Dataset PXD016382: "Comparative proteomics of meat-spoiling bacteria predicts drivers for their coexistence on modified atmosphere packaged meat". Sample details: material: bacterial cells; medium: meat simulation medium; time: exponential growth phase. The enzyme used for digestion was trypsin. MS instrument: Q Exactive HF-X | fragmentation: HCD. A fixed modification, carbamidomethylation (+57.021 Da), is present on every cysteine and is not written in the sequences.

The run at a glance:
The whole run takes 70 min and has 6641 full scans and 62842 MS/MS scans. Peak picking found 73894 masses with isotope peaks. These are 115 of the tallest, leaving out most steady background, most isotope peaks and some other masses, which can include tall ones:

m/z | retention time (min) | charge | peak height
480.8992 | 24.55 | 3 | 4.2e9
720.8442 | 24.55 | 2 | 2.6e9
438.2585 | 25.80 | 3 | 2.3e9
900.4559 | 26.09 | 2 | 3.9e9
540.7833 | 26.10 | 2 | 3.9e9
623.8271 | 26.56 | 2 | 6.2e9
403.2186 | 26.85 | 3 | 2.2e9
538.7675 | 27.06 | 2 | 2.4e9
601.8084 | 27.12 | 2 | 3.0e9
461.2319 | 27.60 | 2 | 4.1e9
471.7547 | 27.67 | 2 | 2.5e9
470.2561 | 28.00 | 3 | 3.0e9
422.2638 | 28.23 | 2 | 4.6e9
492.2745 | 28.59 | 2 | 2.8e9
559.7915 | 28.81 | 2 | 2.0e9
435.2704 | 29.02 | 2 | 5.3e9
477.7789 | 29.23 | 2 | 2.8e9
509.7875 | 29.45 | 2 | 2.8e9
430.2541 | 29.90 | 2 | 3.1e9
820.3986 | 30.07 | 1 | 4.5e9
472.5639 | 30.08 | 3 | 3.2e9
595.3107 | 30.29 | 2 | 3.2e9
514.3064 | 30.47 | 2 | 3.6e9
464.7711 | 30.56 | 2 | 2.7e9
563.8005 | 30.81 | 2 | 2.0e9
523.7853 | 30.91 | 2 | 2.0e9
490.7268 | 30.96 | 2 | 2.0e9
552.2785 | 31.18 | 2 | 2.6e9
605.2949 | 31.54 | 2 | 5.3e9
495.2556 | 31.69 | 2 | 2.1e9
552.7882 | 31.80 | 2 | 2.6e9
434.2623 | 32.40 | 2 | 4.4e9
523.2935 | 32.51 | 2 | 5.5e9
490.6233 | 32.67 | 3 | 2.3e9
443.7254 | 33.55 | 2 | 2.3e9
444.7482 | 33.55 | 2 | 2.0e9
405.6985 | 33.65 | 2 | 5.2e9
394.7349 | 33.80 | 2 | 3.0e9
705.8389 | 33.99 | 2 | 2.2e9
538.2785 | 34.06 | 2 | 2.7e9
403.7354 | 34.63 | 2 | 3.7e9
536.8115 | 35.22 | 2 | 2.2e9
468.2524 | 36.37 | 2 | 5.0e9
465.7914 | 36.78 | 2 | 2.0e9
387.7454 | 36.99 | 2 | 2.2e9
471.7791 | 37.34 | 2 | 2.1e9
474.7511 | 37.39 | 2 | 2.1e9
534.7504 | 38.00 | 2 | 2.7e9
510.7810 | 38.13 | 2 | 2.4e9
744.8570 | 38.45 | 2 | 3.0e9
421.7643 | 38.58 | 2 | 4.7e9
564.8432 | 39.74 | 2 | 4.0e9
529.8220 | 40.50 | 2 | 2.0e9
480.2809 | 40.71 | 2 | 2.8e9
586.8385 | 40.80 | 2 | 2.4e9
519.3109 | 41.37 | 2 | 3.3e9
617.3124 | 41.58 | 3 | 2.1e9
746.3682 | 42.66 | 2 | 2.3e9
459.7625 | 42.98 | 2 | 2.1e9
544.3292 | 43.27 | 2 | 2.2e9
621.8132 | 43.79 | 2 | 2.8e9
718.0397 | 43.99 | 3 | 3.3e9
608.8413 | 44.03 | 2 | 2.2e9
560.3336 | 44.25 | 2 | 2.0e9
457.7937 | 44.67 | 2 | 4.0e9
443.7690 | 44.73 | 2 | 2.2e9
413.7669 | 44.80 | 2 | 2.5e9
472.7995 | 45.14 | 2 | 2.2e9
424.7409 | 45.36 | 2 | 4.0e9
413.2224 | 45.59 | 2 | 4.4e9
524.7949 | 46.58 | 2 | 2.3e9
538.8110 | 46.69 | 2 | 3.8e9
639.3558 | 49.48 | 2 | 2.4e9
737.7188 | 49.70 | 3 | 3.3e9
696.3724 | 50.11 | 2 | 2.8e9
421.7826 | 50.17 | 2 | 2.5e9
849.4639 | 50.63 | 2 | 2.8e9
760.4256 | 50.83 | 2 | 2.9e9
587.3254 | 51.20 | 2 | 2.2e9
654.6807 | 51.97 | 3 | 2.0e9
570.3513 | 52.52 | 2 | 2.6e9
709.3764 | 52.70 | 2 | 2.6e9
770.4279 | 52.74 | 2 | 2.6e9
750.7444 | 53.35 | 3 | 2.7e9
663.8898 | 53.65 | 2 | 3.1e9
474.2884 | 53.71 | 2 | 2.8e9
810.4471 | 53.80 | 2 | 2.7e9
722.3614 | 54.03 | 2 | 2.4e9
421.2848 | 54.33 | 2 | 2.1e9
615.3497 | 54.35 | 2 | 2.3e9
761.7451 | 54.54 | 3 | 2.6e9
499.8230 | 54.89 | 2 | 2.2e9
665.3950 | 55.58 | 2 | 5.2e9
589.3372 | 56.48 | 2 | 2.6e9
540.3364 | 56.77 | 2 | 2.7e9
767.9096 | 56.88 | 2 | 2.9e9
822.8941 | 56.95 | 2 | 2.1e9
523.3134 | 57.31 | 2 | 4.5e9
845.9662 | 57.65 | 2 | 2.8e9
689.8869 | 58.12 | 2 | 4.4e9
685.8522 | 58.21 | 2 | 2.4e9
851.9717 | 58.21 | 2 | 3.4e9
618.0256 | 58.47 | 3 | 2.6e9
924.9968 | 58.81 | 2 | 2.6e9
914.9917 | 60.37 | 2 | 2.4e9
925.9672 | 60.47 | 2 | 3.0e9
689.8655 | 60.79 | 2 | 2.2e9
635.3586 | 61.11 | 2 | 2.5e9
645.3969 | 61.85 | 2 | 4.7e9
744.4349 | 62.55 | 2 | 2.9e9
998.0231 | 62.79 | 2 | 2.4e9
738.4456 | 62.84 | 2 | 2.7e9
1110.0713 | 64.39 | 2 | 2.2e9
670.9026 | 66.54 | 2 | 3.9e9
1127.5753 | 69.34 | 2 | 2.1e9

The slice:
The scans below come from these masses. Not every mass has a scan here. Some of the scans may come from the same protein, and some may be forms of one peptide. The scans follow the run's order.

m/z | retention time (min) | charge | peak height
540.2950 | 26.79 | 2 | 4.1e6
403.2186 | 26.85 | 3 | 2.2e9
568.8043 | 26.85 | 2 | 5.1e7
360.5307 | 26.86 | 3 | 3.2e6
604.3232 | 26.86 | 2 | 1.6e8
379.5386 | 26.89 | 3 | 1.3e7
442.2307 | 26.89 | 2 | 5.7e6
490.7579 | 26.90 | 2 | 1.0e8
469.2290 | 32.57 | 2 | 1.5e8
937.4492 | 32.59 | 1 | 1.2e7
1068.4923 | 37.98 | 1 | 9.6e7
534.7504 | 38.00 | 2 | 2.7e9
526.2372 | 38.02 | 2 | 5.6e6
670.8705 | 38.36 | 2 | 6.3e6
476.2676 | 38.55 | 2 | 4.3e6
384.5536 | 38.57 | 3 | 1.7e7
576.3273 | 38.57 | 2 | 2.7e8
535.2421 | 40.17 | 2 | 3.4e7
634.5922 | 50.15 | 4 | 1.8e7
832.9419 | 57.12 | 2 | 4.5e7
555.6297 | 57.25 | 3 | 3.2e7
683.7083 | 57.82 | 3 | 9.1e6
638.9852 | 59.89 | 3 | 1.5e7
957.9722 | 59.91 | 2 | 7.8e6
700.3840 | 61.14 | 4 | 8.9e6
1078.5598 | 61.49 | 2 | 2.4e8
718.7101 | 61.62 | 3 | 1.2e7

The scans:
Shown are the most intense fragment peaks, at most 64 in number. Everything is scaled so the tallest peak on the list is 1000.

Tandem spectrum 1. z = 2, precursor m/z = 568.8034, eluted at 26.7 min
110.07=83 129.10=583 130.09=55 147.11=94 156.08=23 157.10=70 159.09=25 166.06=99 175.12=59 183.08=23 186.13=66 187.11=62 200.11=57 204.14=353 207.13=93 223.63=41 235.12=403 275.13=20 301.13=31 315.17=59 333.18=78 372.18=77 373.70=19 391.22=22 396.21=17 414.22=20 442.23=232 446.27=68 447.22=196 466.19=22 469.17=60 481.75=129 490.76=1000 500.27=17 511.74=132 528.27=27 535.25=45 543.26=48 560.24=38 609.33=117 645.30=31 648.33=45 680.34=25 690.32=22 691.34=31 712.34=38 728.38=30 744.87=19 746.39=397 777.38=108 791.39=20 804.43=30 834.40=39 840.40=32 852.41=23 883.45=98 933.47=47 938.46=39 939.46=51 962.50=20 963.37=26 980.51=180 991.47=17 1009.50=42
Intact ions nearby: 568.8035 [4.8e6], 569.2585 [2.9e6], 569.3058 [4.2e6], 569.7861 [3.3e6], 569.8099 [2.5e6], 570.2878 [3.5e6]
Matched peaks:
- y1 +K, 147.11
- y2 +G, 204.14
- y3 +E, 333.18
- y4 +L, 446.27
- y5 +Y, 609.33
- y6 +H, 746.39
- y6²⁺, 373.70
- y7 +H, 883.45
- y7²⁺, 442.23
- y8 +P, 980.51
- y8²⁺, 490.76
- b2 +GV, 157.10
- b4 +PH, 391.22
- b5 +H, 528.27
- b6 +Y, 691.34
- b7 +L, 804.43
- b8 +E, 933.47
- y1-NH3, 130.09
- y2-H2O, 186.13
- y2-NH3, 187.11
- y3-H2O, 315.17
- y6-H2O, 728.38
- y8-H2O, 962.50
- y8-H2O²⁺, 481.75
- a2, 129.10
- internal-PH-CO, 207.13
- internal-PH, 235.12
- internal-HH, 275.13
- internal-HY, 301.13
- internal-PHH, 372.18
- internal-HYL, 414.22
- internal-PHHY, 535.25
- internal-HYLE, 543.26
- internal-PHHYL, 648.33
- internal-PHHYLE, 777.38
- imm H, 110.07
Sequences that fit: {"GVPHHYLEGK": "near certain, 99%"}
Source protein: Ornithine carbamoyltransferase (argF, A0AAW9K323)

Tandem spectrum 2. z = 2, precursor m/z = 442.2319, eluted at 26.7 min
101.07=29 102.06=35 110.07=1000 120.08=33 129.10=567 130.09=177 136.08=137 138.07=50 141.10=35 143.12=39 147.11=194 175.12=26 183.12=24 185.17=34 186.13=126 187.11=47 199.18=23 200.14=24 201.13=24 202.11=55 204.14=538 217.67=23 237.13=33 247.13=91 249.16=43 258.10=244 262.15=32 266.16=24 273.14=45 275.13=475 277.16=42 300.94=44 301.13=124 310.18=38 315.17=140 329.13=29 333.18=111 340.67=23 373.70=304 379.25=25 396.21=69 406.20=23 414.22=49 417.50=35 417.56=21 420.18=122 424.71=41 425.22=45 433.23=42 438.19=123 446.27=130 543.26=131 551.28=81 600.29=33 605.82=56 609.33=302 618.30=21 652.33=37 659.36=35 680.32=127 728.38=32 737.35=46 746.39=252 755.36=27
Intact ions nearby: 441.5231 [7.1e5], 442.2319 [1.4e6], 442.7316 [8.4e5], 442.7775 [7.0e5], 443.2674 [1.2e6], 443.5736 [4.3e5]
Against scan 1, the neutral mass is about 253.14 Da lighter. Shared peaks include scan 1's y1, y2, y3, y4, y5, y6 and y6²⁺. Moved by the same mass: scan 1's b5 to 275.13 (b2 here), b6 to 438.19 (b3 here), b7 to 551.28 (b4 here), b8 to 680.32 (b5 here).
Matched peaks:
- y1 +K, 147.11
- y2 +G, 204.14
- y3 +E, 333.18
- y4 +L, 446.27
- y5 +Y, 609.33
- y6 +H, 746.39
- y6²⁺, 373.70
- b2 +HH, 275.13
- b3 +Y, 438.19
- b4 +L, 551.28
- b5 +E, 680.32
- b5²⁺, 340.67
- b6 +G, 737.35
- y1-H2O, 129.10
- y1-NH3, 130.09
- y2-H2O, 186.13
- y2-NH3, 187.11
- y3-H2O, 315.17
- y6-H2O, 728.38
- b3-H2O, 420.18
- a2, 247.13
- a5, 652.33
- precursor-H2O²⁺, 433.23
- internal-YL-CO, 249.16
- internal-HY-CO, 273.14
- internal-YL, 277.16
- internal-HY, 301.13
- internal-YLE, 406.20
- internal-HYL, 414.22
- internal-HYLE, 543.26
- imm E, 102.06
- imm H, 110.07
- imm Y, 136.08
Sequences that fit: {"HHYLEGK": "near certain, 99%"}
Source protein: Ornithine carbamoyltransferase (argF, A0AAW9K323)

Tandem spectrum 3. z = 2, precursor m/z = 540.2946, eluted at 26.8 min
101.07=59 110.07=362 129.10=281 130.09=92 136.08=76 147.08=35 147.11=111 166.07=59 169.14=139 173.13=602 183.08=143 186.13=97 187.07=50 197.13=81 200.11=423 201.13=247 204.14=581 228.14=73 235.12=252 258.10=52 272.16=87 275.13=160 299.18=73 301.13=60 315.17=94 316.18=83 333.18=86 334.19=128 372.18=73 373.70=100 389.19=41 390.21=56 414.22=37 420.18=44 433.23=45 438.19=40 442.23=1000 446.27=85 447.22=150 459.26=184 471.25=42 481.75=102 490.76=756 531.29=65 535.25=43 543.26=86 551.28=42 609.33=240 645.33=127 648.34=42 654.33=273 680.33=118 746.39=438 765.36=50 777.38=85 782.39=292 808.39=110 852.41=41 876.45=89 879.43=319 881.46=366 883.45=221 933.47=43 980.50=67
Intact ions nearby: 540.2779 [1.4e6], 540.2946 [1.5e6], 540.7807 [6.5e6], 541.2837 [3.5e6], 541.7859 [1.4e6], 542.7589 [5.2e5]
Compared with scan 1, this peptide measures about 57.02 Da lighter. Recurring here: scan 1's y4, y5, y6, y6²⁺, y7, y7²⁺, y8 and y8²⁺. Moved by the same mass: scan 1's b4 to 334.19 (b3 here), b5 to 471.25 (b4 here), b8 to 876.45 (b7 here).
Matched peaks:
- y1 +K, 147.11
- y2 +G, 204.14
- y3 +E, 333.18
- y4 +L, 446.27
- y5 +Y, 609.33
- y6 +H, 746.39
- y6²⁺, 373.70
- y7 +H, 883.45
- y7²⁺, 442.23
- y8 +P, 980.50
- y8²⁺, 490.76
- b2 +VP, 197.13
- b3 +H, 334.19
- b4 +H, 471.25
- b7 +YLE, 876.45
- b8 +G, 933.47
- y1-H2O, 129.10
- y1-NH3, 130.09
- y2-H2O, 186.13
- y3-H2O, 315.17
- y7-H2O²⁺, 433.23
- y8-H2O²⁺, 481.75
- b3-H2O, 316.18
- a2, 169.14
- precursor-H2O²⁺, 531.29
- internal-EG, 187.07
- internal-PH, 235.12
- internal-HH, 275.13
- internal-HY, 301.13
- internal-PHH, 372.18
- internal-HYL, 414.22
- internal-PHHY, 535.25
- internal-HYLE, 543.26
- internal-HHYL, 551.28
- internal-PHHYL, 648.34
- internal-PHHYLE, 777.38
- imm H, 110.07
- imm Y, 136.08
Sequences that fit: {"VPHHYLEGK": "near certain, 99%"}
Source protein: Ornithine carbamoyltransferase (argF, A0AAW9K323)

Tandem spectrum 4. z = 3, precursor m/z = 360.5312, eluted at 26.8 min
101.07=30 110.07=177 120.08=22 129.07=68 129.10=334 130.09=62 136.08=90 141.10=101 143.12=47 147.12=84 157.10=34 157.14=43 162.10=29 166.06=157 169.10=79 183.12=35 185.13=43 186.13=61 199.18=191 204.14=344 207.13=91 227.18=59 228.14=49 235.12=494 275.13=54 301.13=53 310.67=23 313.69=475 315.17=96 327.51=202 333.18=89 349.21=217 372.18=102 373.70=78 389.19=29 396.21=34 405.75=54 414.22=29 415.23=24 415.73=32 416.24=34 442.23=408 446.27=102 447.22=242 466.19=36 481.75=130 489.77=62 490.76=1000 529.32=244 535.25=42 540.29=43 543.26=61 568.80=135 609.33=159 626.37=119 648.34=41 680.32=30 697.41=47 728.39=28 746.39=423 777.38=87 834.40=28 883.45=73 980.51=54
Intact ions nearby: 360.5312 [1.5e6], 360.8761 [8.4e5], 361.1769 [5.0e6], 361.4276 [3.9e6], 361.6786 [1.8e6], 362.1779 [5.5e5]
Same neutral mass as scan 3, at another charge and at about the same time. Shared peaks include that scan's y4, y5, y6, y6²⁺, y7, y7²⁺, y8 and y8²⁺.
Matched peaks:
- y1 +K, 147.12
- y2 +G, 204.14
- y3 +E, 333.18
- y4 +L, 446.27
- y5 +Y, 609.33
- y6 +H, 746.39
- y6²⁺, 373.70
- y7 +H, 883.45
- y7²⁺, 442.23
- y8 +P, 980.51
- y8²⁺, 490.76
- y8³⁺, 327.51
- y1-H2O, 129.10
- y1-NH3, 130.09
- y2-H2O, 186.13
- y3-H2O, 315.17
- y6-H2O, 728.39
- y8-H2O²⁺, 481.75
- precursor²⁺, 540.29
- internal-PH-CO, 207.13
- internal-PH, 235.12
- internal-HH, 275.13
- internal-HY, 301.13
- internal-PHH, 372.18
- internal-HYL, 414.22
- internal-PHHY, 535.25
- internal-HYLE, 543.26
- internal-PHHYL, 648.34
- internal-PHHYLE, 777.38
- imm H, 110.07
- imm Y, 136.08
Sequences that fit: {"VPHHYLEGK": "near certain, 99%"}
Source protein: Ornithine carbamoyltransferase (argF, A0AAW9K323)

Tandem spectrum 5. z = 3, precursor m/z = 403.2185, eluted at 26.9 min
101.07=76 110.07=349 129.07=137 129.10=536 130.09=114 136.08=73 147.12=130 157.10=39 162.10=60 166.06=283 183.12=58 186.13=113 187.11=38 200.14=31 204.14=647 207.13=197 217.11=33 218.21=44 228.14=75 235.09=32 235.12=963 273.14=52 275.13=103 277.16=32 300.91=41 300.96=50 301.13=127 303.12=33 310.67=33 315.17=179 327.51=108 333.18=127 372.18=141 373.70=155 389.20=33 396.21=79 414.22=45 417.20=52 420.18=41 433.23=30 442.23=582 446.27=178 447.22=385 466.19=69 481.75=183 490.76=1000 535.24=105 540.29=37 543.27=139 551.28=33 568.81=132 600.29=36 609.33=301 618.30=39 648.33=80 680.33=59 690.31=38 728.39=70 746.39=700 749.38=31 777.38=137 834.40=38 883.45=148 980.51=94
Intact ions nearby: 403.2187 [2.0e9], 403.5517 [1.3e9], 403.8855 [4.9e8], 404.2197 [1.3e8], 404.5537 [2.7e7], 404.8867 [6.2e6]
Compared with scan 1, the neutral mass is about 71.04 Da heavier. The two peak together, so the shorter may have broken off the longer in the ion source. Shared peaks include scan 1's y4, y5, y6, y6²⁺, y7, y7²⁺, y8 and y8²⁺. Moved by the same mass: scan 1's b2 to 228.14 (b3 here).
Matched peaks:
- y1 +K, 147.12
- y2 +G, 204.14
- y3 +E, 333.18
- y4 +L, 446.27
- y5 +Y, 609.33
- y6 +H, 746.39
- y6²⁺, 373.70
- y7 +H, 883.45
- y7²⁺, 442.23
- y8 +P, 980.51
- y8²⁺, 490.76
- y8³⁺, 327.51
- y9²⁺ +V, 540.29
- y10²⁺ +G, 568.81
- b2 +AG, 129.07
- b3 +V, 228.14
- y1-H2O, 129.10
- y1-NH3, 130.09
- y2-H2O, 186.13
- y2-NH3, 187.11
- y3-H2O, 315.17
- y6-H2O, 728.39
- y7-H2O²⁺, 433.23
- y8-H2O²⁺, 481.75
- a2, 101.07
- a3, 200.14
- internal-GV, 157.10
- internal-PH-CO, 207.13
- internal-PH, 235.12
- internal-HY-CO, 273.14
- internal-HH, 275.13
- internal-YL, 277.16
- internal-HY, 301.13
- internal-PHH, 372.18
- internal-HYL, 414.22
- internal-HYLE, 543.27
- internal-HHYL, 551.28
- internal-PHHYL, 648.33
- internal-PHHYLE, 777.38
- imm H, 110.07
- imm Y, 136.08
Sequences that fit: {"AGVPHHYLEGK": "near certain, 99%"}
Source protein: Ornithine carbamoyltransferase (argF, A0AAW9K323)

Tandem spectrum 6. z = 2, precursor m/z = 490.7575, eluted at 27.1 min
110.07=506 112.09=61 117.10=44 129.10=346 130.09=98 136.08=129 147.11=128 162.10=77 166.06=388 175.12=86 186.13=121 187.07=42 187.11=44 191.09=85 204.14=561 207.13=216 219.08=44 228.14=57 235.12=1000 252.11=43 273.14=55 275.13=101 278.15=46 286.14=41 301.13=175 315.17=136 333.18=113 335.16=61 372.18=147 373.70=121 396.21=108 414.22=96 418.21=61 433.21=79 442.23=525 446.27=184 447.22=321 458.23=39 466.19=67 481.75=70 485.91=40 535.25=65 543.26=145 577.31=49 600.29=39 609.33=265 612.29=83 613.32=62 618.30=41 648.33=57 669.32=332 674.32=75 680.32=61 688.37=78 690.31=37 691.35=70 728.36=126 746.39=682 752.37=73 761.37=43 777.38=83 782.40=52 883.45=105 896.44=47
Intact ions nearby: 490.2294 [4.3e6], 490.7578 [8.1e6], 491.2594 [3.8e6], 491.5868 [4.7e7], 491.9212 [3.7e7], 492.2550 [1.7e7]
Against scan 2, this peptide measures about 97.05 Da heavier. The two peak together, so the shorter may have broken off the longer in the ion source. The peaks in common include scan 2's y1, y2, y3, y4, y5, y6 and y6²⁺. Shifted by that mass: that scan's b2 to 372.18 (b3 here), b3 to 535.25 (b4 here), b4 to 648.33 (b5 here), b5 to 777.38 (b6 here).
Matched peaks:
- y1 +K, 147.11
- y2 +G, 204.14
- y3 +E, 333.18
- y4 +L, 446.27
- y5 +Y, 609.33
- y6 +H, 746.39
- y6²⁺, 373.70
- y7 +H, 883.45
- y7²⁺, 442.23
- b2 +PH, 235.12
- b3 +H, 372.18
- b4 +Y, 535.25
- b5 +L, 648.33
- b6 +E, 777.38
- y1-H2O, 129.10
- y1-NH3, 130.09
- y2-H2O, 186.13
- y2-NH3, 187.11
- y3-H2O, 315.17
- a2, 207.13
- precursor-H2O²⁺, 481.75
- internal-EG, 187.07
- internal-HY-CO, 273.14
- internal-HH, 275.13
- internal-HY, 301.13
- internal-HYLE, 543.26
- imm H, 110.07
- imm Y, 136.08
Sequences that fit: {"PHHYLEGK": "near certain, 99%"}
Source protein: Ornithine carbamoyltransferase (argF, A0AAW9K323)

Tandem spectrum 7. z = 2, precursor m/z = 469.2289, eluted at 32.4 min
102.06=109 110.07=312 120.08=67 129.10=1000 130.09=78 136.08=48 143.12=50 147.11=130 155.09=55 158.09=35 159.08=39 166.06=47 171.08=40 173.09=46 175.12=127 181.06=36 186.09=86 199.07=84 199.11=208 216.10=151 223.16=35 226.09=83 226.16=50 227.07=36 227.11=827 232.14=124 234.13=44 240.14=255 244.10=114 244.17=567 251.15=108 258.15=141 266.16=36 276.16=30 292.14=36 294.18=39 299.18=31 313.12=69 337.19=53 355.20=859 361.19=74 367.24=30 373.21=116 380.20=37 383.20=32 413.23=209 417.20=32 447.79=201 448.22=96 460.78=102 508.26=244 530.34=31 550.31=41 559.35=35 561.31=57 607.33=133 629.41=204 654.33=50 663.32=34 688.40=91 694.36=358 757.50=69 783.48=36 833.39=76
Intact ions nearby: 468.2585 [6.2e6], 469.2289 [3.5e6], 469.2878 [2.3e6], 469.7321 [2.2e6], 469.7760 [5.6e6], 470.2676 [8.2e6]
Matched peaks:
- y1 +R, 175.12
- y2 +G, 232.14
- y3 +E, 361.19
- y4 +F, 508.26
- y5 +V, 607.33
- y6 +S, 694.36
- b2 +NE, 244.10
- y1-NH3, 158.09
- b2-H2O, 226.09
- b2-NH3, 227.07
- b3-H2O, 313.12
- a2, 216.10
- imm E, 102.06
- imm F, 120.08
Sequences that fit: {"NESVFEGR": "near certain, 99%"}
Source protein: Ornithine carbamoyltransferase (argF, A0AAW9K323)

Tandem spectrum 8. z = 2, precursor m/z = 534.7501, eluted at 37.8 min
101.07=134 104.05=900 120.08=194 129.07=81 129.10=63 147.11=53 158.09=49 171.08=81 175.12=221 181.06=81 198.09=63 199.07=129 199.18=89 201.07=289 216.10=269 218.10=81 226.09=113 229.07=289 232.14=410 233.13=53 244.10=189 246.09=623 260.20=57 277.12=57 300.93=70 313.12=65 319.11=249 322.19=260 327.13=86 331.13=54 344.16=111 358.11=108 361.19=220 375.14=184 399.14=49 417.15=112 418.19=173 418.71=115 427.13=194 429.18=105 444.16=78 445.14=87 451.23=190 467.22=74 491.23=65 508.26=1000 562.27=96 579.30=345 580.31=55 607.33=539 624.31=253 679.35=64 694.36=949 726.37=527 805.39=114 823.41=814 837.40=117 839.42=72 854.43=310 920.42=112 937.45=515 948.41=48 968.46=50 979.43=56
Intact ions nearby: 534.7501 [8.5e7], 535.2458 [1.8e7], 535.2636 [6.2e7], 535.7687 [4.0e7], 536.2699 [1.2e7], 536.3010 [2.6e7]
Relative to scan 7, the neutral mass is about 131.04 Da heavier. The peaks in common include that scan's y1, y2, y3, y4, y5 and y6. Shifted by that mass: scan 7's b2 to 375.14 (b3 here).
Matched peaks:
- y1 +R, 175.12
- y2 +G, 232.14
- y3 +E, 361.19
- y4 +F, 508.26
- y5 +V, 607.33
- y6 +S, 694.36
- y7 +E, 823.41
- y8 +N, 937.45
- b2 +MN, 246.09
- b3 +E, 375.14
- y1-NH3, 158.09
- y3-NH3, 344.16
- y4-NH3, 491.23
- y7-H2O, 805.39
- y8-NH3, 920.42
- b2-NH3, 229.07
- b3-NH3, 358.11
- b4-H2O, 444.16
- b4-NH3, 445.14
- a2, 218.10
- internal-NE-H2O, 226.09
- internal-NE, 244.10
- internal-FE, 277.12
- internal-NES-H2O, 313.12
- internal-NES, 331.13
- imm M, 104.05
- imm F, 120.08
Sequences that fit: {"MNESVFEGR": "near certain, 99%"}
Source protein: Ornithine carbamoyltransferase (argF, A0AAW9K323)
Probable second peptide in the scan: TNQFQEFR/2 at m/z 535.26, with b2 216.10, y2 322.19, y3 451.23, y4 579.30, y5 726.37, y6 854.43

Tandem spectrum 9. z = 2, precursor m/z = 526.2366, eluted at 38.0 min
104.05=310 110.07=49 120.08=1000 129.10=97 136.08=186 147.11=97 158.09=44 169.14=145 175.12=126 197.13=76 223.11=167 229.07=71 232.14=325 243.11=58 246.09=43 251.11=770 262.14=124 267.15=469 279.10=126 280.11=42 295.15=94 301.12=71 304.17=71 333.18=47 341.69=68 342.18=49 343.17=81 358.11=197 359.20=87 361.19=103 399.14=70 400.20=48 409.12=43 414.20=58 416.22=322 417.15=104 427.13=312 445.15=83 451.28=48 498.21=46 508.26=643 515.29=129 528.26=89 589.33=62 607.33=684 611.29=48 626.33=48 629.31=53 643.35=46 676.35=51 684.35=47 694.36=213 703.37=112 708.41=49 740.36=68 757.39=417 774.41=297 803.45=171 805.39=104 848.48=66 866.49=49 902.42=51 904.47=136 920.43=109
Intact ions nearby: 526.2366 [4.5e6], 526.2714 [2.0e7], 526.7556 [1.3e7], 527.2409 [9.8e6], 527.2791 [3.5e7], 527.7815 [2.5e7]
Against scan 8, this peptide measures about 17.03 Da lighter. Recurring here: that scan's y1, y2, y3, y4, y5 and y6. Moved by the same mass: that scan's b2 to 229.07, b3 to 358.11, y8 to 920.43.
Matched peaks:
- y1 +R, 175.12
- y2 +G, 232.14
- y3 +E, 361.19
- y4 +F, 508.26
- y5 +V, 607.33
- y5²⁺, 304.17
- y6 +S, 694.36
- y8 +N(-nh3)E, 920.43
- b2 +MN(-nh3), 229.07
- b3 +E, 358.11
- b4 +S, 445.15
- y1-NH3, 158.09
- y6-H2O, 676.35
- y7-H2O, 805.39
- y8-H2O, 902.42
- b4-H2O, 427.13
- a4, 417.15
- imm M, 104.05
- imm F, 120.08
Sequences that fit: {"MN(-nh3)ESVFEGR": "likely, 75%"}
Source protein: Ornithine carbamoyltransferase (argF, A0AAW9K323), if the peptide is right

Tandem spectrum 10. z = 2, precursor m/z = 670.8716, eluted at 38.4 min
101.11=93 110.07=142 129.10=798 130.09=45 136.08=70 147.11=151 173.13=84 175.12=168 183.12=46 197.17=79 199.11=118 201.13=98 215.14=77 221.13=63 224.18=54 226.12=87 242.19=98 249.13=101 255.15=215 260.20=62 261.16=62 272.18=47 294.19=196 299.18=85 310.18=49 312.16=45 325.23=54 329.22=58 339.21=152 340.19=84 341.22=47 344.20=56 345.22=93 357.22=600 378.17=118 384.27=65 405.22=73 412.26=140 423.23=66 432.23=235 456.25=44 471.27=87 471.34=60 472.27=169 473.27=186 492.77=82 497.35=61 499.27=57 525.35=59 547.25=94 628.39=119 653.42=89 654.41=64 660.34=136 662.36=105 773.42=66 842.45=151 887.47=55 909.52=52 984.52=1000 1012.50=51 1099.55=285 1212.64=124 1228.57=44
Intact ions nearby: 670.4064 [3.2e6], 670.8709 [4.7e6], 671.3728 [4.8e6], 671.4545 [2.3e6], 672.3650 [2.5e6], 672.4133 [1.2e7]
Matched peaks:
- y1 +R, 175.12
- y3 +QE, 432.23
- y4 +D, 547.25
- y5 +I, 660.34
- y6 +L, 773.42
- y7 +N, 887.47
- y8 +P, 984.52
- y8²⁺, 492.77
- y9 +D, 1099.55
- y10 +L, 1212.64
- b2 +KL, 242.19
- b3 +D, 357.22
- b8, 909.52
- b2-H2O, 224.18
- b3-H2O, 339.21
- b3-NH3, 340.19
- a1, 101.11
- a3, 329.22
- precursor-NH3²⁺, 662.36
Sequences that fit: {"KLDPNLIDQER": "near certain, 99%"}
Source protein: SMI1/KNR4 family protein (RAK27_02995, A0AAW9K1G0)

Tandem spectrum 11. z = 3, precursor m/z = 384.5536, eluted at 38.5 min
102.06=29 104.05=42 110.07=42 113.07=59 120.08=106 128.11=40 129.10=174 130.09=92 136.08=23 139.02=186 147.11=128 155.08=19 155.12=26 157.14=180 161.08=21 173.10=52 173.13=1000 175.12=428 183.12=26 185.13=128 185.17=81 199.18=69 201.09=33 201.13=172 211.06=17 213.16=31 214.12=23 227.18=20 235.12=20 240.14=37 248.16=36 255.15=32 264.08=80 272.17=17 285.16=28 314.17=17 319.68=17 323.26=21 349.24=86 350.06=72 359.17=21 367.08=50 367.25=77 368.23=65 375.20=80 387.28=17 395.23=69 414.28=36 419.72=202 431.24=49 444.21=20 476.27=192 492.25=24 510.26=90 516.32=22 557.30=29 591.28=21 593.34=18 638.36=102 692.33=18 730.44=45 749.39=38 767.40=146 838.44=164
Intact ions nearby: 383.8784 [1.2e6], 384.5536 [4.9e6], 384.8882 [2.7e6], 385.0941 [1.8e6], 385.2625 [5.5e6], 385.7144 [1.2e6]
Matched peaks:
- y1 +K, 147.11
- y2 +T, 248.16
- y3 +F, 395.23
- y4 +D, 510.26
- y5 +K, 638.36
- y5²⁺, 319.68
- y6 +E, 767.40
- y7 +A, 838.44
- y7²⁺, 419.72
- y8²⁺ +L, 476.27
- b2 +SL, 201.13
- y1-H2O, 129.10
- y1-NH3, 130.09
- y4-H2O, 492.25
- y6-H2O, 749.39
- y6-H2O²⁺, 375.20
- b2-H2O, 183.12
- a2, 173.13
- internal-LA-CO, 157.14
- internal-AE-CO, 173.10
- internal-LA, 185.13
- internal-LL-CO, 199.18
- internal-AE, 201.09
- internal-LL, 227.18
- internal-LAE, 314.17
- internal-AEKD, 444.21
- imm E, 102.06
- imm F, 120.08
Sequences that fit: {"SLLAEKDFTK": "near certain, 99%"}
Source protein: Ornithine carbamoyltransferase (argF, A0AAW9K323)

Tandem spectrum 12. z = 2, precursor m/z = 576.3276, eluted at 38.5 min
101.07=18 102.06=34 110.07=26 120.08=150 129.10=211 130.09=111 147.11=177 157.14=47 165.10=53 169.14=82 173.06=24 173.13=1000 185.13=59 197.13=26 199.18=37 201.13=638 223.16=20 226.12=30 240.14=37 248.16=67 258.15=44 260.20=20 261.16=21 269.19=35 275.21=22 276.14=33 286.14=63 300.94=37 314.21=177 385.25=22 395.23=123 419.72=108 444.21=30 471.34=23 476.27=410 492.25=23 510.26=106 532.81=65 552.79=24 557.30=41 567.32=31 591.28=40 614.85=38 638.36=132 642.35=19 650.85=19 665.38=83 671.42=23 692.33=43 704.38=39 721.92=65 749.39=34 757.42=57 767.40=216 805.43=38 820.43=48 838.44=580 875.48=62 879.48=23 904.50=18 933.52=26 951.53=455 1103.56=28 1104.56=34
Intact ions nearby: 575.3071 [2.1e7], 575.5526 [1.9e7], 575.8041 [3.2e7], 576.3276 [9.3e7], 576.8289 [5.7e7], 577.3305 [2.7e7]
Same neutral mass as scan 11, at another charge and at about the same time. Recurring here: that scan's y2, y3, y4, y5, y6, y7, y7²⁺ and y8²⁺.
Matched peaks:
- y1 +K, 147.11
- y2 +T, 248.16
- y3 +F, 395.23
- y4 +D, 510.26
- y5 +K, 638.36
- y6 +E, 767.40
- y7 +A, 838.44
- y7²⁺, 419.72
- y8 +L, 951.53
- y8²⁺, 476.27
- y9²⁺ +L, 532.81
- b2 +SL, 201.13
- b3 +L, 314.21
- b4 +A, 385.25
- b7 +EKD, 757.42
- b8 +F, 904.50
- y1-H2O, 129.10
- y1-NH3, 130.09
- y4-H2O, 492.25
- y6-H2O, 749.39
- y7-H2O, 820.43
- y8-H2O, 933.52
- a2, 173.13
- precursor-H2O²⁺, 567.32
- internal-LA-CO, 157.14
- internal-LA, 185.13
- internal-EK-H2O, 240.14
- internal-EK, 258.15
- internal-AEKD, 444.21
- imm E, 102.06
- imm F, 120.08
Sequences that fit: {"SLLAEKDFTK": "near certain, 99%"}
Source protein: Ornithine carbamoyltransferase (argF, A0AAW9K323)

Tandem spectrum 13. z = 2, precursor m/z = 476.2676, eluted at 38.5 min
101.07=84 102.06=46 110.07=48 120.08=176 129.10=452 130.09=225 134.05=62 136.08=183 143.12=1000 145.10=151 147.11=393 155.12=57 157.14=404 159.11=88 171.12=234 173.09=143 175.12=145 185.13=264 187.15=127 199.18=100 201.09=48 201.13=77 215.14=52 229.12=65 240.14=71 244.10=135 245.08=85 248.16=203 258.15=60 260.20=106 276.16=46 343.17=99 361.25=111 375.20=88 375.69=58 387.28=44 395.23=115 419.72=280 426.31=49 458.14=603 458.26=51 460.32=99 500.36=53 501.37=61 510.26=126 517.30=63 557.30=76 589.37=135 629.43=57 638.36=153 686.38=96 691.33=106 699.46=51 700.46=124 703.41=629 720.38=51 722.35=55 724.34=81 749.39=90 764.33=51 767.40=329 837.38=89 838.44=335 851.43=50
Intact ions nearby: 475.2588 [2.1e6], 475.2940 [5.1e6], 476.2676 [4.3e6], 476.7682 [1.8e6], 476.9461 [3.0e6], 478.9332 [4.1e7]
Compared with scan 11, this peptide measures about 200.12 Da lighter. The peaks in common include that scan's y1, y2, y3, y4, y5, y6, y7 and y7²⁺.
Matched peaks:
- y1 +K, 147.11
- y2 +T, 248.16
- y3 +F, 395.23
- y4 +D, 510.26
- y5 +K, 638.36
- y6 +E, 767.40
- y7 +A, 838.44
- y7²⁺, 419.72
- b2 +LA, 185.13
- b5 +EKD, 557.30
- y1-H2O, 129.10
- y1-NH3, 130.09
- y6-H2O, 749.39
- y6-H2O²⁺, 375.20
- y6-NH3²⁺, 375.69
- a2, 157.14
- imm E, 102.06
- imm F, 120.08
Sequences that fit: {"LAEKDFTK": "near certain, 99%"}
Source protein: Ornithine carbamoyltransferase (argF, A0AAW9K323)

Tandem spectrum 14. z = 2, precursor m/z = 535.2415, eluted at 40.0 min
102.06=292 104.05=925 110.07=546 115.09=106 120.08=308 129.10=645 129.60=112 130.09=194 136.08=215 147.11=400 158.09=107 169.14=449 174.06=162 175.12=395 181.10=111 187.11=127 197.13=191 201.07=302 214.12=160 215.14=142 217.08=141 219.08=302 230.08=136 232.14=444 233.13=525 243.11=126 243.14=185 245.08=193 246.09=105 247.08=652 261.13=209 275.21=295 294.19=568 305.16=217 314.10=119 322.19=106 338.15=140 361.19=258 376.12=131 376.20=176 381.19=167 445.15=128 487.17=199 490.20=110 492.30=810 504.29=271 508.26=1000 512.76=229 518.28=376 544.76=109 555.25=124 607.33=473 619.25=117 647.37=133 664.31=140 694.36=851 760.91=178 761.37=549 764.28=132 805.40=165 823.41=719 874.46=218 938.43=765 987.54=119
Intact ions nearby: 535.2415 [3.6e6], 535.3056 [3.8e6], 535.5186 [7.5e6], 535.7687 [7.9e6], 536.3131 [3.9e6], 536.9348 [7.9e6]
Relative to scan 8, this peptide measures about 0.98 Da heavier. Recurring here: scan 8's y1, y2, y3, y4, y5, y6 and y7. Shifted by that mass: that scan's b2 to 247.08, b3 to 376.12, y8 to 938.43.
Matched peaks:
- y1 +R, 175.12
- y2 +G, 232.14
- y3 +E, 361.19
- y4 +F, 508.26
- y5 +V, 607.33
- y6 +S, 694.36
- y7 +E, 823.41
- y8 +N(deam), 938.43
- b2 +MN(deam), 247.08
- b3 +E, 376.12
- y1-NH3, 158.09
- y7-H2O, 805.40
- b4-H2O, 445.15
- a2, 219.08
- internal-SV, 187.11
- internal-ES, 217.08
- internal-N(deam)E, 245.08
- imm E, 102.06
- imm M, 104.05
- imm F, 120.08
Sequences that fit: {"MN(deam)ESVFEGR": "near certain, 99%"}
Source protein: Ornithine carbamoyltransferase (argF, A0AAW9K323)

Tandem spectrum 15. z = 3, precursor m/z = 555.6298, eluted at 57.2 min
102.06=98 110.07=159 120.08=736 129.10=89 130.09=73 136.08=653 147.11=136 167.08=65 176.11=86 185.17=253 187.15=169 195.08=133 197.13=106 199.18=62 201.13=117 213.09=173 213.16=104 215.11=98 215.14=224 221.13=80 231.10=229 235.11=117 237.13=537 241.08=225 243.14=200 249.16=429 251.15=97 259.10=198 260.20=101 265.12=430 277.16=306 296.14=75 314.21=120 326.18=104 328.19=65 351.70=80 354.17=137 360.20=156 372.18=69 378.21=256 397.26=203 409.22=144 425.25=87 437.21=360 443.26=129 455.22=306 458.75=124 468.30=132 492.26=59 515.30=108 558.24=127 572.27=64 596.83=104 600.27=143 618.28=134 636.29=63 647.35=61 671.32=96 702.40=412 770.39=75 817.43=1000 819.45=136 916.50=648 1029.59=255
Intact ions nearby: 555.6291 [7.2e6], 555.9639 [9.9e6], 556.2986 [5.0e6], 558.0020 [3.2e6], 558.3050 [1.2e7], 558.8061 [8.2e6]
Matched peaks:
- y1 +K, 147.11
- y2 +L, 260.20
- y3 +H, 397.26
- y4 +A, 468.30
- y6 +FS, 702.40
- y6²⁺, 351.70
- y7 +D, 817.43
- y7²⁺, 409.22
- y8 +V, 916.50
- y8²⁺, 458.75
- y9 +L, 1029.59
- y9²⁺, 515.30
- y10²⁺ +Y, 596.83
- y11²⁺ +T, 647.35
- b2 +EE, 259.10
- b3 +L, 372.18
- b5 +TY, 636.29
- y1-H2O, 129.10
- y1-NH3, 130.09
- b2-H2O, 241.08
- b3-H2O, 354.17
- b4-H2O, 455.22
- b5-H2O, 618.28
- a1, 102.06
- a2, 231.10
- internal-LV-CO, 185.17
- internal-LT-CO, 187.15
- internal-LT-H2O, 197.13
- internal-LV, 213.16
- internal-VD, 215.11
- internal-LT, 215.14
- internal-FS, 235.11
- internal-TY-CO, 237.13
- internal-EL, 243.14
- internal-YL-CO, 249.16
- internal-HL, 251.15
- internal-TY, 265.12
- internal-YL, 277.16
- internal-SAH, 296.14
- internal-LVD, 328.19
- internal-LTY-H2O, 360.20
- internal-LTY, 378.21
- imm H, 110.07
- imm F, 120.08
- imm Y, 136.08
Sequences that fit: {"EELTYLVDFSAHLK": "near certain, 99%"}
Source protein: Ornithine carbamoyltransferase (argF, A0AAW9K323)

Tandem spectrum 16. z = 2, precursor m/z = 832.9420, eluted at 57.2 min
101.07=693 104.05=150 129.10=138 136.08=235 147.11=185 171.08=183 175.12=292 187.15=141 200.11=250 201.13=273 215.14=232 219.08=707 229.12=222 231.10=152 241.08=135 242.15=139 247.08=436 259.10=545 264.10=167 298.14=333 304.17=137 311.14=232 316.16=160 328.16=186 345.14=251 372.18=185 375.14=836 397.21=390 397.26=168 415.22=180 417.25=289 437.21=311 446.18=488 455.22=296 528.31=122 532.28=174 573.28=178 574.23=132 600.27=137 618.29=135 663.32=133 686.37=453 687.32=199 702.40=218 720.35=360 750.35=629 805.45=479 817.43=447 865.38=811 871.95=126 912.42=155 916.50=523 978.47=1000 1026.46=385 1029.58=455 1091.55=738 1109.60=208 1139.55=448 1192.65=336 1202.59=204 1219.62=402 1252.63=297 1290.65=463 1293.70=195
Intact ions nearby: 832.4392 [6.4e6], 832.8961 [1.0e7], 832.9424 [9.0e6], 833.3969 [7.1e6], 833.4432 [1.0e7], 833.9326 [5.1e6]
Same neutral mass as scan 15, in a different charge state and at about the same time. Recurring here: scan 15's b2, b3, y1, y3, y6, y7, y8 and y9.
Matched peaks:
- y1 +K, 147.11
- y3 +HL, 397.26
- y6 +FSA, 702.40
- y7 +D, 817.43
- y8 +V, 916.50
- y9 +L, 1029.58
- y10 +Y, 1192.65
- y11 +T, 1293.70
- b2 +EE, 259.10
- b3 +L, 372.18
- y1-H2O, 129.10
- b2-H2O, 241.08
- b4-H2O, 455.22
- b5-H2O, 618.29
- a2, 231.10
- imm Y, 136.08
Sequences that fit: {"EELTYLVDFSAHLK": "near certain, 99%"}
Source protein: Ornithine carbamoyltransferase (argF, A0AAW9K323)
Probable second peptide in the scan: DMQAQLLDSMDLER/2 at m/z 832.89, with y1 175.12, b2 247.08, y2 304.17, b3 375.14, y3 417.25, b4 446.18, y4 532.28, b5 574.23, y5 663.32, b6 687.32, y6 750.35, y7 865.38, y8 978.47, y9 1091.55, y10 1219.62, y11 1290.65

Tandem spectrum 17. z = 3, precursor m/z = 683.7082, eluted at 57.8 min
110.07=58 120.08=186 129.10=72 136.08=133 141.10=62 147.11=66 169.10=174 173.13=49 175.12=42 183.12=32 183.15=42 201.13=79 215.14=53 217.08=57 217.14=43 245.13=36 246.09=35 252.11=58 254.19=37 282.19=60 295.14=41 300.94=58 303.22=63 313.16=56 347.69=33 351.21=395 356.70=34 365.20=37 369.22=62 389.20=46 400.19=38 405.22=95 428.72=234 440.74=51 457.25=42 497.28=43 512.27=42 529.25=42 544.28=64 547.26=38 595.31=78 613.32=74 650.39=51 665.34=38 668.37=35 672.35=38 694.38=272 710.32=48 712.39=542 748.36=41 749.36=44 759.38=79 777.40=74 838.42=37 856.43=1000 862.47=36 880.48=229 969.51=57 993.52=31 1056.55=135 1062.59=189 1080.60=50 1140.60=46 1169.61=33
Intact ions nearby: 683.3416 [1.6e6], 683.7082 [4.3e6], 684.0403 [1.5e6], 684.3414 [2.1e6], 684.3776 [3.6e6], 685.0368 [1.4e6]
Matched peaks:
- y1 +K, 147.11
- y3 +FY, 457.25
- y4 +S, 544.28
- y5 +Q, 672.35
- y6 +S, 759.38
- y7 +P, 856.43
- y7²⁺, 428.72
- y8 +I, 969.51
- y9 +S, 1056.55
- b2 +HN, 252.11
- b3 +L, 365.20
- b4 +F, 512.27
- b5 +T, 613.32
- b6 +V, 712.39
- b6²⁺, 356.70
- b7²⁺ +P, 405.22
- b8 +A, 880.48
- b8²⁺, 440.74
- b9²⁺ +I, 497.28
- b10 +S, 1080.60
- y1-H2O, 129.10
- y7-H2O, 838.42
- b5-H2O, 595.31
- b6-H2O, 694.38
- b6-H2O²⁺, 347.69
- b8-H2O, 862.47
- b10-H2O, 1062.59
- internal-PA-CO, 141.10
- internal-PA, 169.10
- internal-TV-CO, 173.13
- internal-TV-H2O, 183.12
- internal-TV, 201.13
- internal-PAI, 282.19
- internal-PSQ-H2O, 295.14
- internal-PSQ, 313.16
- internal-TVPA, 369.22
- internal-PSQS, 400.19
- internal-PSQSF, 547.26
- internal-PSQSFY, 710.32
- imm H, 110.07
- imm F, 120.08
- imm Y, 136.08
Sequences that fit: {"HNLFTVPAISIPSQSFYK": "near certain, 99%"}
Source protein: SMI1/KNR4 family protein (RAK27_02995, A0AAW9K1G0)

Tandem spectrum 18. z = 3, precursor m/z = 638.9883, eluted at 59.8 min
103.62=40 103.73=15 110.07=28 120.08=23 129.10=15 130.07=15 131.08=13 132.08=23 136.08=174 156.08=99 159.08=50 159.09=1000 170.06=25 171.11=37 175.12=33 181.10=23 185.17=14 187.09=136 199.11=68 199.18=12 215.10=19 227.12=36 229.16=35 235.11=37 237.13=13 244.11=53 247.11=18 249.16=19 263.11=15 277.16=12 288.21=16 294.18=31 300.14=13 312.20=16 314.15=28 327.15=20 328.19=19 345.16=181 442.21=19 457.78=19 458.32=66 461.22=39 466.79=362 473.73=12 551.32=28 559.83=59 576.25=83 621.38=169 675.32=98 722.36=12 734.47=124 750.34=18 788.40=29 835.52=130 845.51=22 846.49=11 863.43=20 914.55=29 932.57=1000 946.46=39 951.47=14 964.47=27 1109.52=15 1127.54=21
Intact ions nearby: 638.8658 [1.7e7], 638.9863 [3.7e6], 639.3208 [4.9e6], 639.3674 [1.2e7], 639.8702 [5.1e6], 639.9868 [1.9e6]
Matched peaks:
- y1 +H, 156.08
- y2 +A, 227.12
- y3 +S, 314.15
- y4 +F, 461.22
- y5 +D, 576.25
- y6 +V, 675.32
- y7 +L, 788.40
- y8 +Y, 951.47
- b2 +DF, 263.11
- b6, 750.34
- b7 +L, 863.43
- b8 +T, 964.47
- b9 +Y, 1127.54
- b8-H2O, 946.46
- b8-H2O²⁺, 473.73
- b9-H2O, 1109.52
- a2, 235.11
- imm H, 110.07
- imm F, 120.08
- imm Y, 136.08
Sequences that fit: {"DFTKEELTYLVDFSAH": "near certain, 99%"}
Source protein: Ornithine carbamoyltransferase (argF, A0AAW9K323)

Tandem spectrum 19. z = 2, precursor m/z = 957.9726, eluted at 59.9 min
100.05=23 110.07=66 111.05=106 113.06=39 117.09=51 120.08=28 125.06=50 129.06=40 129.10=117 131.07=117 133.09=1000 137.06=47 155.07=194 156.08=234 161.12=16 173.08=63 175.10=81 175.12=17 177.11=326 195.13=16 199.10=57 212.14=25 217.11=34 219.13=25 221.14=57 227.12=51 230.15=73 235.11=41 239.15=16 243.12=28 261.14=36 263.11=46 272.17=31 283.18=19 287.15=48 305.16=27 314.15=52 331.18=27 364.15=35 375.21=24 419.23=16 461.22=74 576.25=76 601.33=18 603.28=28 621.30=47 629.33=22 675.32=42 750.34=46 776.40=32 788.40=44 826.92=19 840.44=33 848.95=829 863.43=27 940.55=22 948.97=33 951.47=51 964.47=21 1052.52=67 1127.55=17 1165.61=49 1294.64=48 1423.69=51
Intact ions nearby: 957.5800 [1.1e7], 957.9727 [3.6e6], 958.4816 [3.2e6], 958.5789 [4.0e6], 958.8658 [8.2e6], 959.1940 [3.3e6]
The same neutral mass as scan 18, in a different charge state and at about the same time. Recurring here: that scan's y1, y2, y3, y4, y5, y6, y7 and y8.
Matched peaks:
- y1 +H, 156.08
- y2 +A, 227.12
- y3 +S, 314.15
- y4 +F, 461.22
- y5 +D, 576.25
- y6 +V, 675.32
- y7 +L, 788.40
- y8 +Y, 951.47
- y9 +T, 1052.52
- y10 +L, 1165.61
- y11 +E, 1294.64
- y12 +E, 1423.69
- y13²⁺ +K, 776.40
- y14²⁺ +T, 826.92
- b2 +DF, 263.11
- b3 +T, 364.15
- b5 +KE, 621.30
- b6 +E, 750.34
- b7 +L, 863.43
- b8 +T, 964.47
- b9 +Y, 1127.55
- b5-H2O, 603.28
- a2, 235.11
- precursor-H2O²⁺, 948.97
- imm H, 110.07
- imm F, 120.08
Sequences that fit: {"DFTKEELTYLVDFSAH": "near certain, 99%"}
Source protein: Ornithine carbamoyltransferase (argF, A0AAW9K323)

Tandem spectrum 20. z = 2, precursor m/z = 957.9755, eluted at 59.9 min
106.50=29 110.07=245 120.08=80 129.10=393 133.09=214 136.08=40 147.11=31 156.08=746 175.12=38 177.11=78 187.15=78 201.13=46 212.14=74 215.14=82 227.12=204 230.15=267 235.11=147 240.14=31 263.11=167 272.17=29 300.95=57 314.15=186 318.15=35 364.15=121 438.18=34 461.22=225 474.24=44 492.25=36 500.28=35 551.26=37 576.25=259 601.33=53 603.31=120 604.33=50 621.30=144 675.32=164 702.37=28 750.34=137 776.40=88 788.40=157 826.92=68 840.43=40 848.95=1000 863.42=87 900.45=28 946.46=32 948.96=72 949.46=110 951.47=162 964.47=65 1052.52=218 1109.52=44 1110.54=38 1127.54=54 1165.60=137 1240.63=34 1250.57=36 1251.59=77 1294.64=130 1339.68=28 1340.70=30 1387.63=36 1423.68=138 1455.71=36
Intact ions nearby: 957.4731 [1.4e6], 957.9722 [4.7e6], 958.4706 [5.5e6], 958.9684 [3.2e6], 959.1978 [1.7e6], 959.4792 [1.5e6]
Same precursor as scan 19 and at about the same time. The peaks in common include that scan's y7, y8, y9, y10, y11, y12, y13²⁺ and y14²⁺.
Matched peaks:
- y1 +H, 156.08
- y2 +A, 227.12
- y3 +S, 314.15
- y4 +F, 461.22
- y5 +D, 576.25
- y6 +V, 675.32
- y7 +L, 788.40
- y8 +Y, 951.47
- y9 +T, 1052.52
- y10 +L, 1165.60
- y11 +E, 1294.64
- y12 +E, 1423.68
- y13²⁺ +K, 776.40
- y14²⁺ +T, 826.92
- y15²⁺ +F, 900.45
- b2 +DF, 263.11
- b3 +T, 364.15
- b4 +K, 492.25
- b5 +E, 621.30
- b6 +E, 750.34
- b7 +L, 863.42
- b8 +T, 964.47
- b9 +Y, 1127.54
- b10 +L, 1240.63
- b4-H2O, 474.24
- b8-H2O, 946.46
- b9-H2O, 1109.52
- a2, 235.11
- precursor-H2O²⁺, 948.96
- precursor-NH3²⁺, 949.46
- internal-LT-CO, 187.15
- internal-TK-H2O, 212.14
- internal-LT, 215.14
- internal-TK, 230.15
- internal-KEEL, 500.28
- imm H, 110.07
- imm F, 120.08
- imm Y, 136.08
Sequences that fit: {"DFTKEELTYLVDFSAH": "near certain, 99%"}
Source protein: Ornithine carbamoyltransferase (argF, A0AAW9K323)

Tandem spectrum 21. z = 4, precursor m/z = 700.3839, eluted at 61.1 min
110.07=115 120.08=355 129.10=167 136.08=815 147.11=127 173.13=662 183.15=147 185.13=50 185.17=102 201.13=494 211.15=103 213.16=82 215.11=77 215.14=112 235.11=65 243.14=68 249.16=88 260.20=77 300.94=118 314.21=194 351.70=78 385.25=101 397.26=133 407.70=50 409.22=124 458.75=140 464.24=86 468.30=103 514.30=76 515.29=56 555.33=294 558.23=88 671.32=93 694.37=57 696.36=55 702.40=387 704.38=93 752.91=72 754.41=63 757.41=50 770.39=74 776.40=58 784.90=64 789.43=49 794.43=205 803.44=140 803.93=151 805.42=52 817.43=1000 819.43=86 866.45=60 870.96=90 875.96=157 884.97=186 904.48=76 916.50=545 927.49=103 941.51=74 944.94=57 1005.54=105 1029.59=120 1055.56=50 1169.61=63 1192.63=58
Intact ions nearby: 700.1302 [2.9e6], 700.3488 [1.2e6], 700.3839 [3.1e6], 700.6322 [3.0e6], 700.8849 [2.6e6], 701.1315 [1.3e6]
Matched peaks:
- y1 +K, 147.11
- y2 +L, 260.20
- y3 +H, 397.26
- y4 +A, 468.30
- y5 +S, 555.33
- y6 +F, 702.40
- y6²⁺, 351.70
- y7 +D, 817.43
- y7²⁺, 409.22
- y8 +V, 916.50
- y8²⁺, 458.75
- y9 +L, 1029.59
- y9²⁺, 515.29
- b2 +SL, 201.13
- b3 +L, 314.21
- b4 +A, 385.25
- b5 +E, 514.30
- b7 +KD, 757.41
- b8 +F, 904.48
- b9 +T, 1005.54
- b12²⁺ +KEE, 696.36
- b13²⁺ +L, 752.91
- b14²⁺ +T, 803.44
- b15²⁺ +Y, 884.97
- b16²⁺ +L, 941.51
- y1-H2O, 129.10
- b14-H2O²⁺, 794.43
- b15-H2O²⁺, 875.96
- a2, 173.13
- internal-LA, 185.13
- internal-LV-CO, 185.17
- internal-LV, 213.16
- internal-VD, 215.11
- internal-LT, 215.14
- internal-FS, 235.11
- internal-EL, 243.14
- imm H, 110.07
- imm F, 120.08
- imm Y, 136.08
- b14²⁺ isotope, 803.93
Sequences that fit: {"SLLAEKDFTKEELTYLVDFSAHLK isolated at M+1": "near certain, 99%"}
Source protein: Ornithine carbamoyltransferase (argF, A0AAW9K323)

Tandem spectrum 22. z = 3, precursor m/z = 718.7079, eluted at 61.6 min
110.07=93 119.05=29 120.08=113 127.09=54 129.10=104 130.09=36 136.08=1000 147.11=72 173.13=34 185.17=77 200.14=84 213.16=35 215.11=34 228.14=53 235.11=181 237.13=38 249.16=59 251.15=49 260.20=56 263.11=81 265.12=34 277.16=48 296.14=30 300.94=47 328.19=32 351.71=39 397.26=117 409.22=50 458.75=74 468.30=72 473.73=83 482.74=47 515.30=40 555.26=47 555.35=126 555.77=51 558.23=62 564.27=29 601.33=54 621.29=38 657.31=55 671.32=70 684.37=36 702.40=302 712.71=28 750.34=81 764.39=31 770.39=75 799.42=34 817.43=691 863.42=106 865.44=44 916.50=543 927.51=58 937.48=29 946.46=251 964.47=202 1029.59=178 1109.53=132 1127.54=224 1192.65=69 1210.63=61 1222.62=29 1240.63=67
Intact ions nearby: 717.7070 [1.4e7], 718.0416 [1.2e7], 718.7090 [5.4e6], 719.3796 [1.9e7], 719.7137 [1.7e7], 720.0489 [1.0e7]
Matched peaks:
- y1 +K, 147.11
- y2 +L, 260.20
- y3 +H, 397.26
- y4 +A, 468.30
- y6 +FS, 702.40
- y6²⁺, 351.71
- y7 +D, 817.43
- y7²⁺, 409.22
- y8 +V, 916.50
- y8²⁺, 458.75
- y9 +L, 1029.59
- y9²⁺, 515.30
- y10 +Y, 1192.65
- b2 +DF, 263.11
- y1-H2O, 129.10
- y1-NH3, 130.09
- y7-H2O, 799.42
- a2, 235.11
- precursor-H2O³⁺, 712.71
- internal-LV-CO, 185.17
- internal-LV, 213.16
- internal-VD, 215.11
- internal-YL-CO, 249.16
- internal-HL, 251.15
- internal-YL, 277.16
- internal-SAH, 296.14
- internal-LVD, 328.19
- imm H, 110.07
- imm F, 120.08
- imm Y, 136.08
Sequences that fit: {"DFTRAELEYLVDFSAHLK": "near certain, 99%"}
Source protein: a variant or close relative of Ornithine carbamoyltransferase (argF, A0AAW9K323)

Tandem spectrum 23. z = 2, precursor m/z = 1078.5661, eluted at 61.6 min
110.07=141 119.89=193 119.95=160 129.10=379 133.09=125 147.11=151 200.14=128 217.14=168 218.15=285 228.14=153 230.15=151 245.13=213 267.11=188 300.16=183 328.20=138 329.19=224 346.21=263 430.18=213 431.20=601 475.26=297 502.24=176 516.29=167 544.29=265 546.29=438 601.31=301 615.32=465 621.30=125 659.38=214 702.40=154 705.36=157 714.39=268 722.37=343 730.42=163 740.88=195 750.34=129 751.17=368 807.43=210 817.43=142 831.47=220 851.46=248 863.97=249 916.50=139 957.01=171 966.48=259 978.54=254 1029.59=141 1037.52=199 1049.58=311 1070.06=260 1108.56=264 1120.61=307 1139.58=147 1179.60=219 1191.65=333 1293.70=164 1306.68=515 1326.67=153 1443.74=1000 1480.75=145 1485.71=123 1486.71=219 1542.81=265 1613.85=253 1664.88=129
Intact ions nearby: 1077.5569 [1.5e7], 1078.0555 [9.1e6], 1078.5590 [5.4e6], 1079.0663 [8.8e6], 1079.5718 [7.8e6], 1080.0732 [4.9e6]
Compared with scan 18, this peptide measures about 241.17 Da heavier. The peaks in common include that scan's b6. Shifted by that mass: scan 18's y4 to 702.40 (y6 here), y5 to 817.43 (y7 here), y6 to 916.50 (y8 here), y7 to 1029.59 (y9 here).
Matched peaks:
- y1 +K, 147.11
- y6, 702.40
- y7 +D, 817.43
- y8 +V, 916.50
- y9 +L, 1029.59
- y11 +TY, 1293.70
- y14 +EEL, 1664.88
- b5, 621.30
- b6 +E, 750.34
- y1-H2O, 129.10
- precursor-NH3²⁺, 1070.06
- imm H, 110.07
Sequences that fit: {"DFTKEELTYLVDFSAHLK": "very likely, 90%"}
Source protein: Ornithine carbamoyltransferase (argF, A0AAW9K323)
Probable second peptide in the scan: MLADIAVHDAAAFTALAEQAK/2 at m/z 1079.07, with y2 218.15, b2 245.13, y3 346.21, b4 431.20, y4 475.26, b5 544.29, y5 546.29, b6 615.32, y6 659.38, b7 714.39, y7 730.42, y8 831.47, b8 851.46, b9 966.48, y9 978.54, b10 1037.52, y10 1049.58, b11 1108.56, b12 1179.60, y12 1191.65, y13 1306.68, b13 1326.67, y14 1443.74, y15 1542.81, y16 1613.85

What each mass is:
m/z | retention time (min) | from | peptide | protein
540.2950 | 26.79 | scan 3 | VPHHYLEGK | argF
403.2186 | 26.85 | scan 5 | AGVPHHYLEGK | argF
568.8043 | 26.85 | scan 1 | GVPHHYLEGK | argF
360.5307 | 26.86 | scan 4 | VPHHYLEGK | argF
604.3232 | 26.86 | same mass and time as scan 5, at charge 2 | AGVPHHYLEGK | argF
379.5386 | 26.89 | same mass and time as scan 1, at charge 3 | GVPHHYLEGK | argF
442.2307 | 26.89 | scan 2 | HHYLEGK | argF
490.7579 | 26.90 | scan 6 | PHHYLEGK | argF
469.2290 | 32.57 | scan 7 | NESVFEGR | argF
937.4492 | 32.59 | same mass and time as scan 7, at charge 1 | NESVFEGR | argF
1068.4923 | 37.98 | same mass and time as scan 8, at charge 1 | MNESVFEGR | argF
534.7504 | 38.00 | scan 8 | MNESVFEGR | argF
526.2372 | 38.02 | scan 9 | MN(-nh3)ESVFEGR (uncertain) | argF, if the peptide is right
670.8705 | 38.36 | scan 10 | KLDPNLIDQER | SMI1/KNR4 family protein (A0AAW9K1G0)
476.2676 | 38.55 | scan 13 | LAEKDFTK | argF
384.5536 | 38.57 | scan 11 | SLLAEKDFTK | argF
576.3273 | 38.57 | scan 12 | SLLAEKDFTK | argF
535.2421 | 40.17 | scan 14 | MN(deam)ESVFEGR | argF
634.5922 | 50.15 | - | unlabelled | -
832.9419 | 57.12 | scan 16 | EELTYLVDFSAHLK | argF
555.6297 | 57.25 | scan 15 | EELTYLVDFSAHLK | argF
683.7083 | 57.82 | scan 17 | HNLFTVPAISIPSQSFYK | SMI1/KNR4 family protein (A0AAW9K1G0)
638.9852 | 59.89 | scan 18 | DFTKEELTYLVDFSAH | argF
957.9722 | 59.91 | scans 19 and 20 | DFTKEELTYLVDFSAH | argF
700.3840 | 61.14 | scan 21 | SLLAEKDFTKEELTYLVDFSAHLK isolated at M+1 | argF
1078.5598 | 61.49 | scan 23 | DFTKEELTYLVDFSAHLK | argF
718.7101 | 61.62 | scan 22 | DFTRAELEYLVDFSAHLK | a variant or close relative of argF

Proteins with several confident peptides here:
- Scans 1, 2, 3, 4, 5, 6, 7, 8, 11, 12, 13, 14, 15, 16, 18, 19, 20, 21, 22 and 23: 14 peptides of Ornithine carbamoyltransferase (argF, A0AAW9K323) or of its close relatives. Scan 9 may belong here too.
- Scans 10 and 17: 2 peptides of SMI1/KNR4 family protein (RAK27_02995, A0AAW9K1G0). These scans cover residues 6-23 and 238-248 of its 256 residues.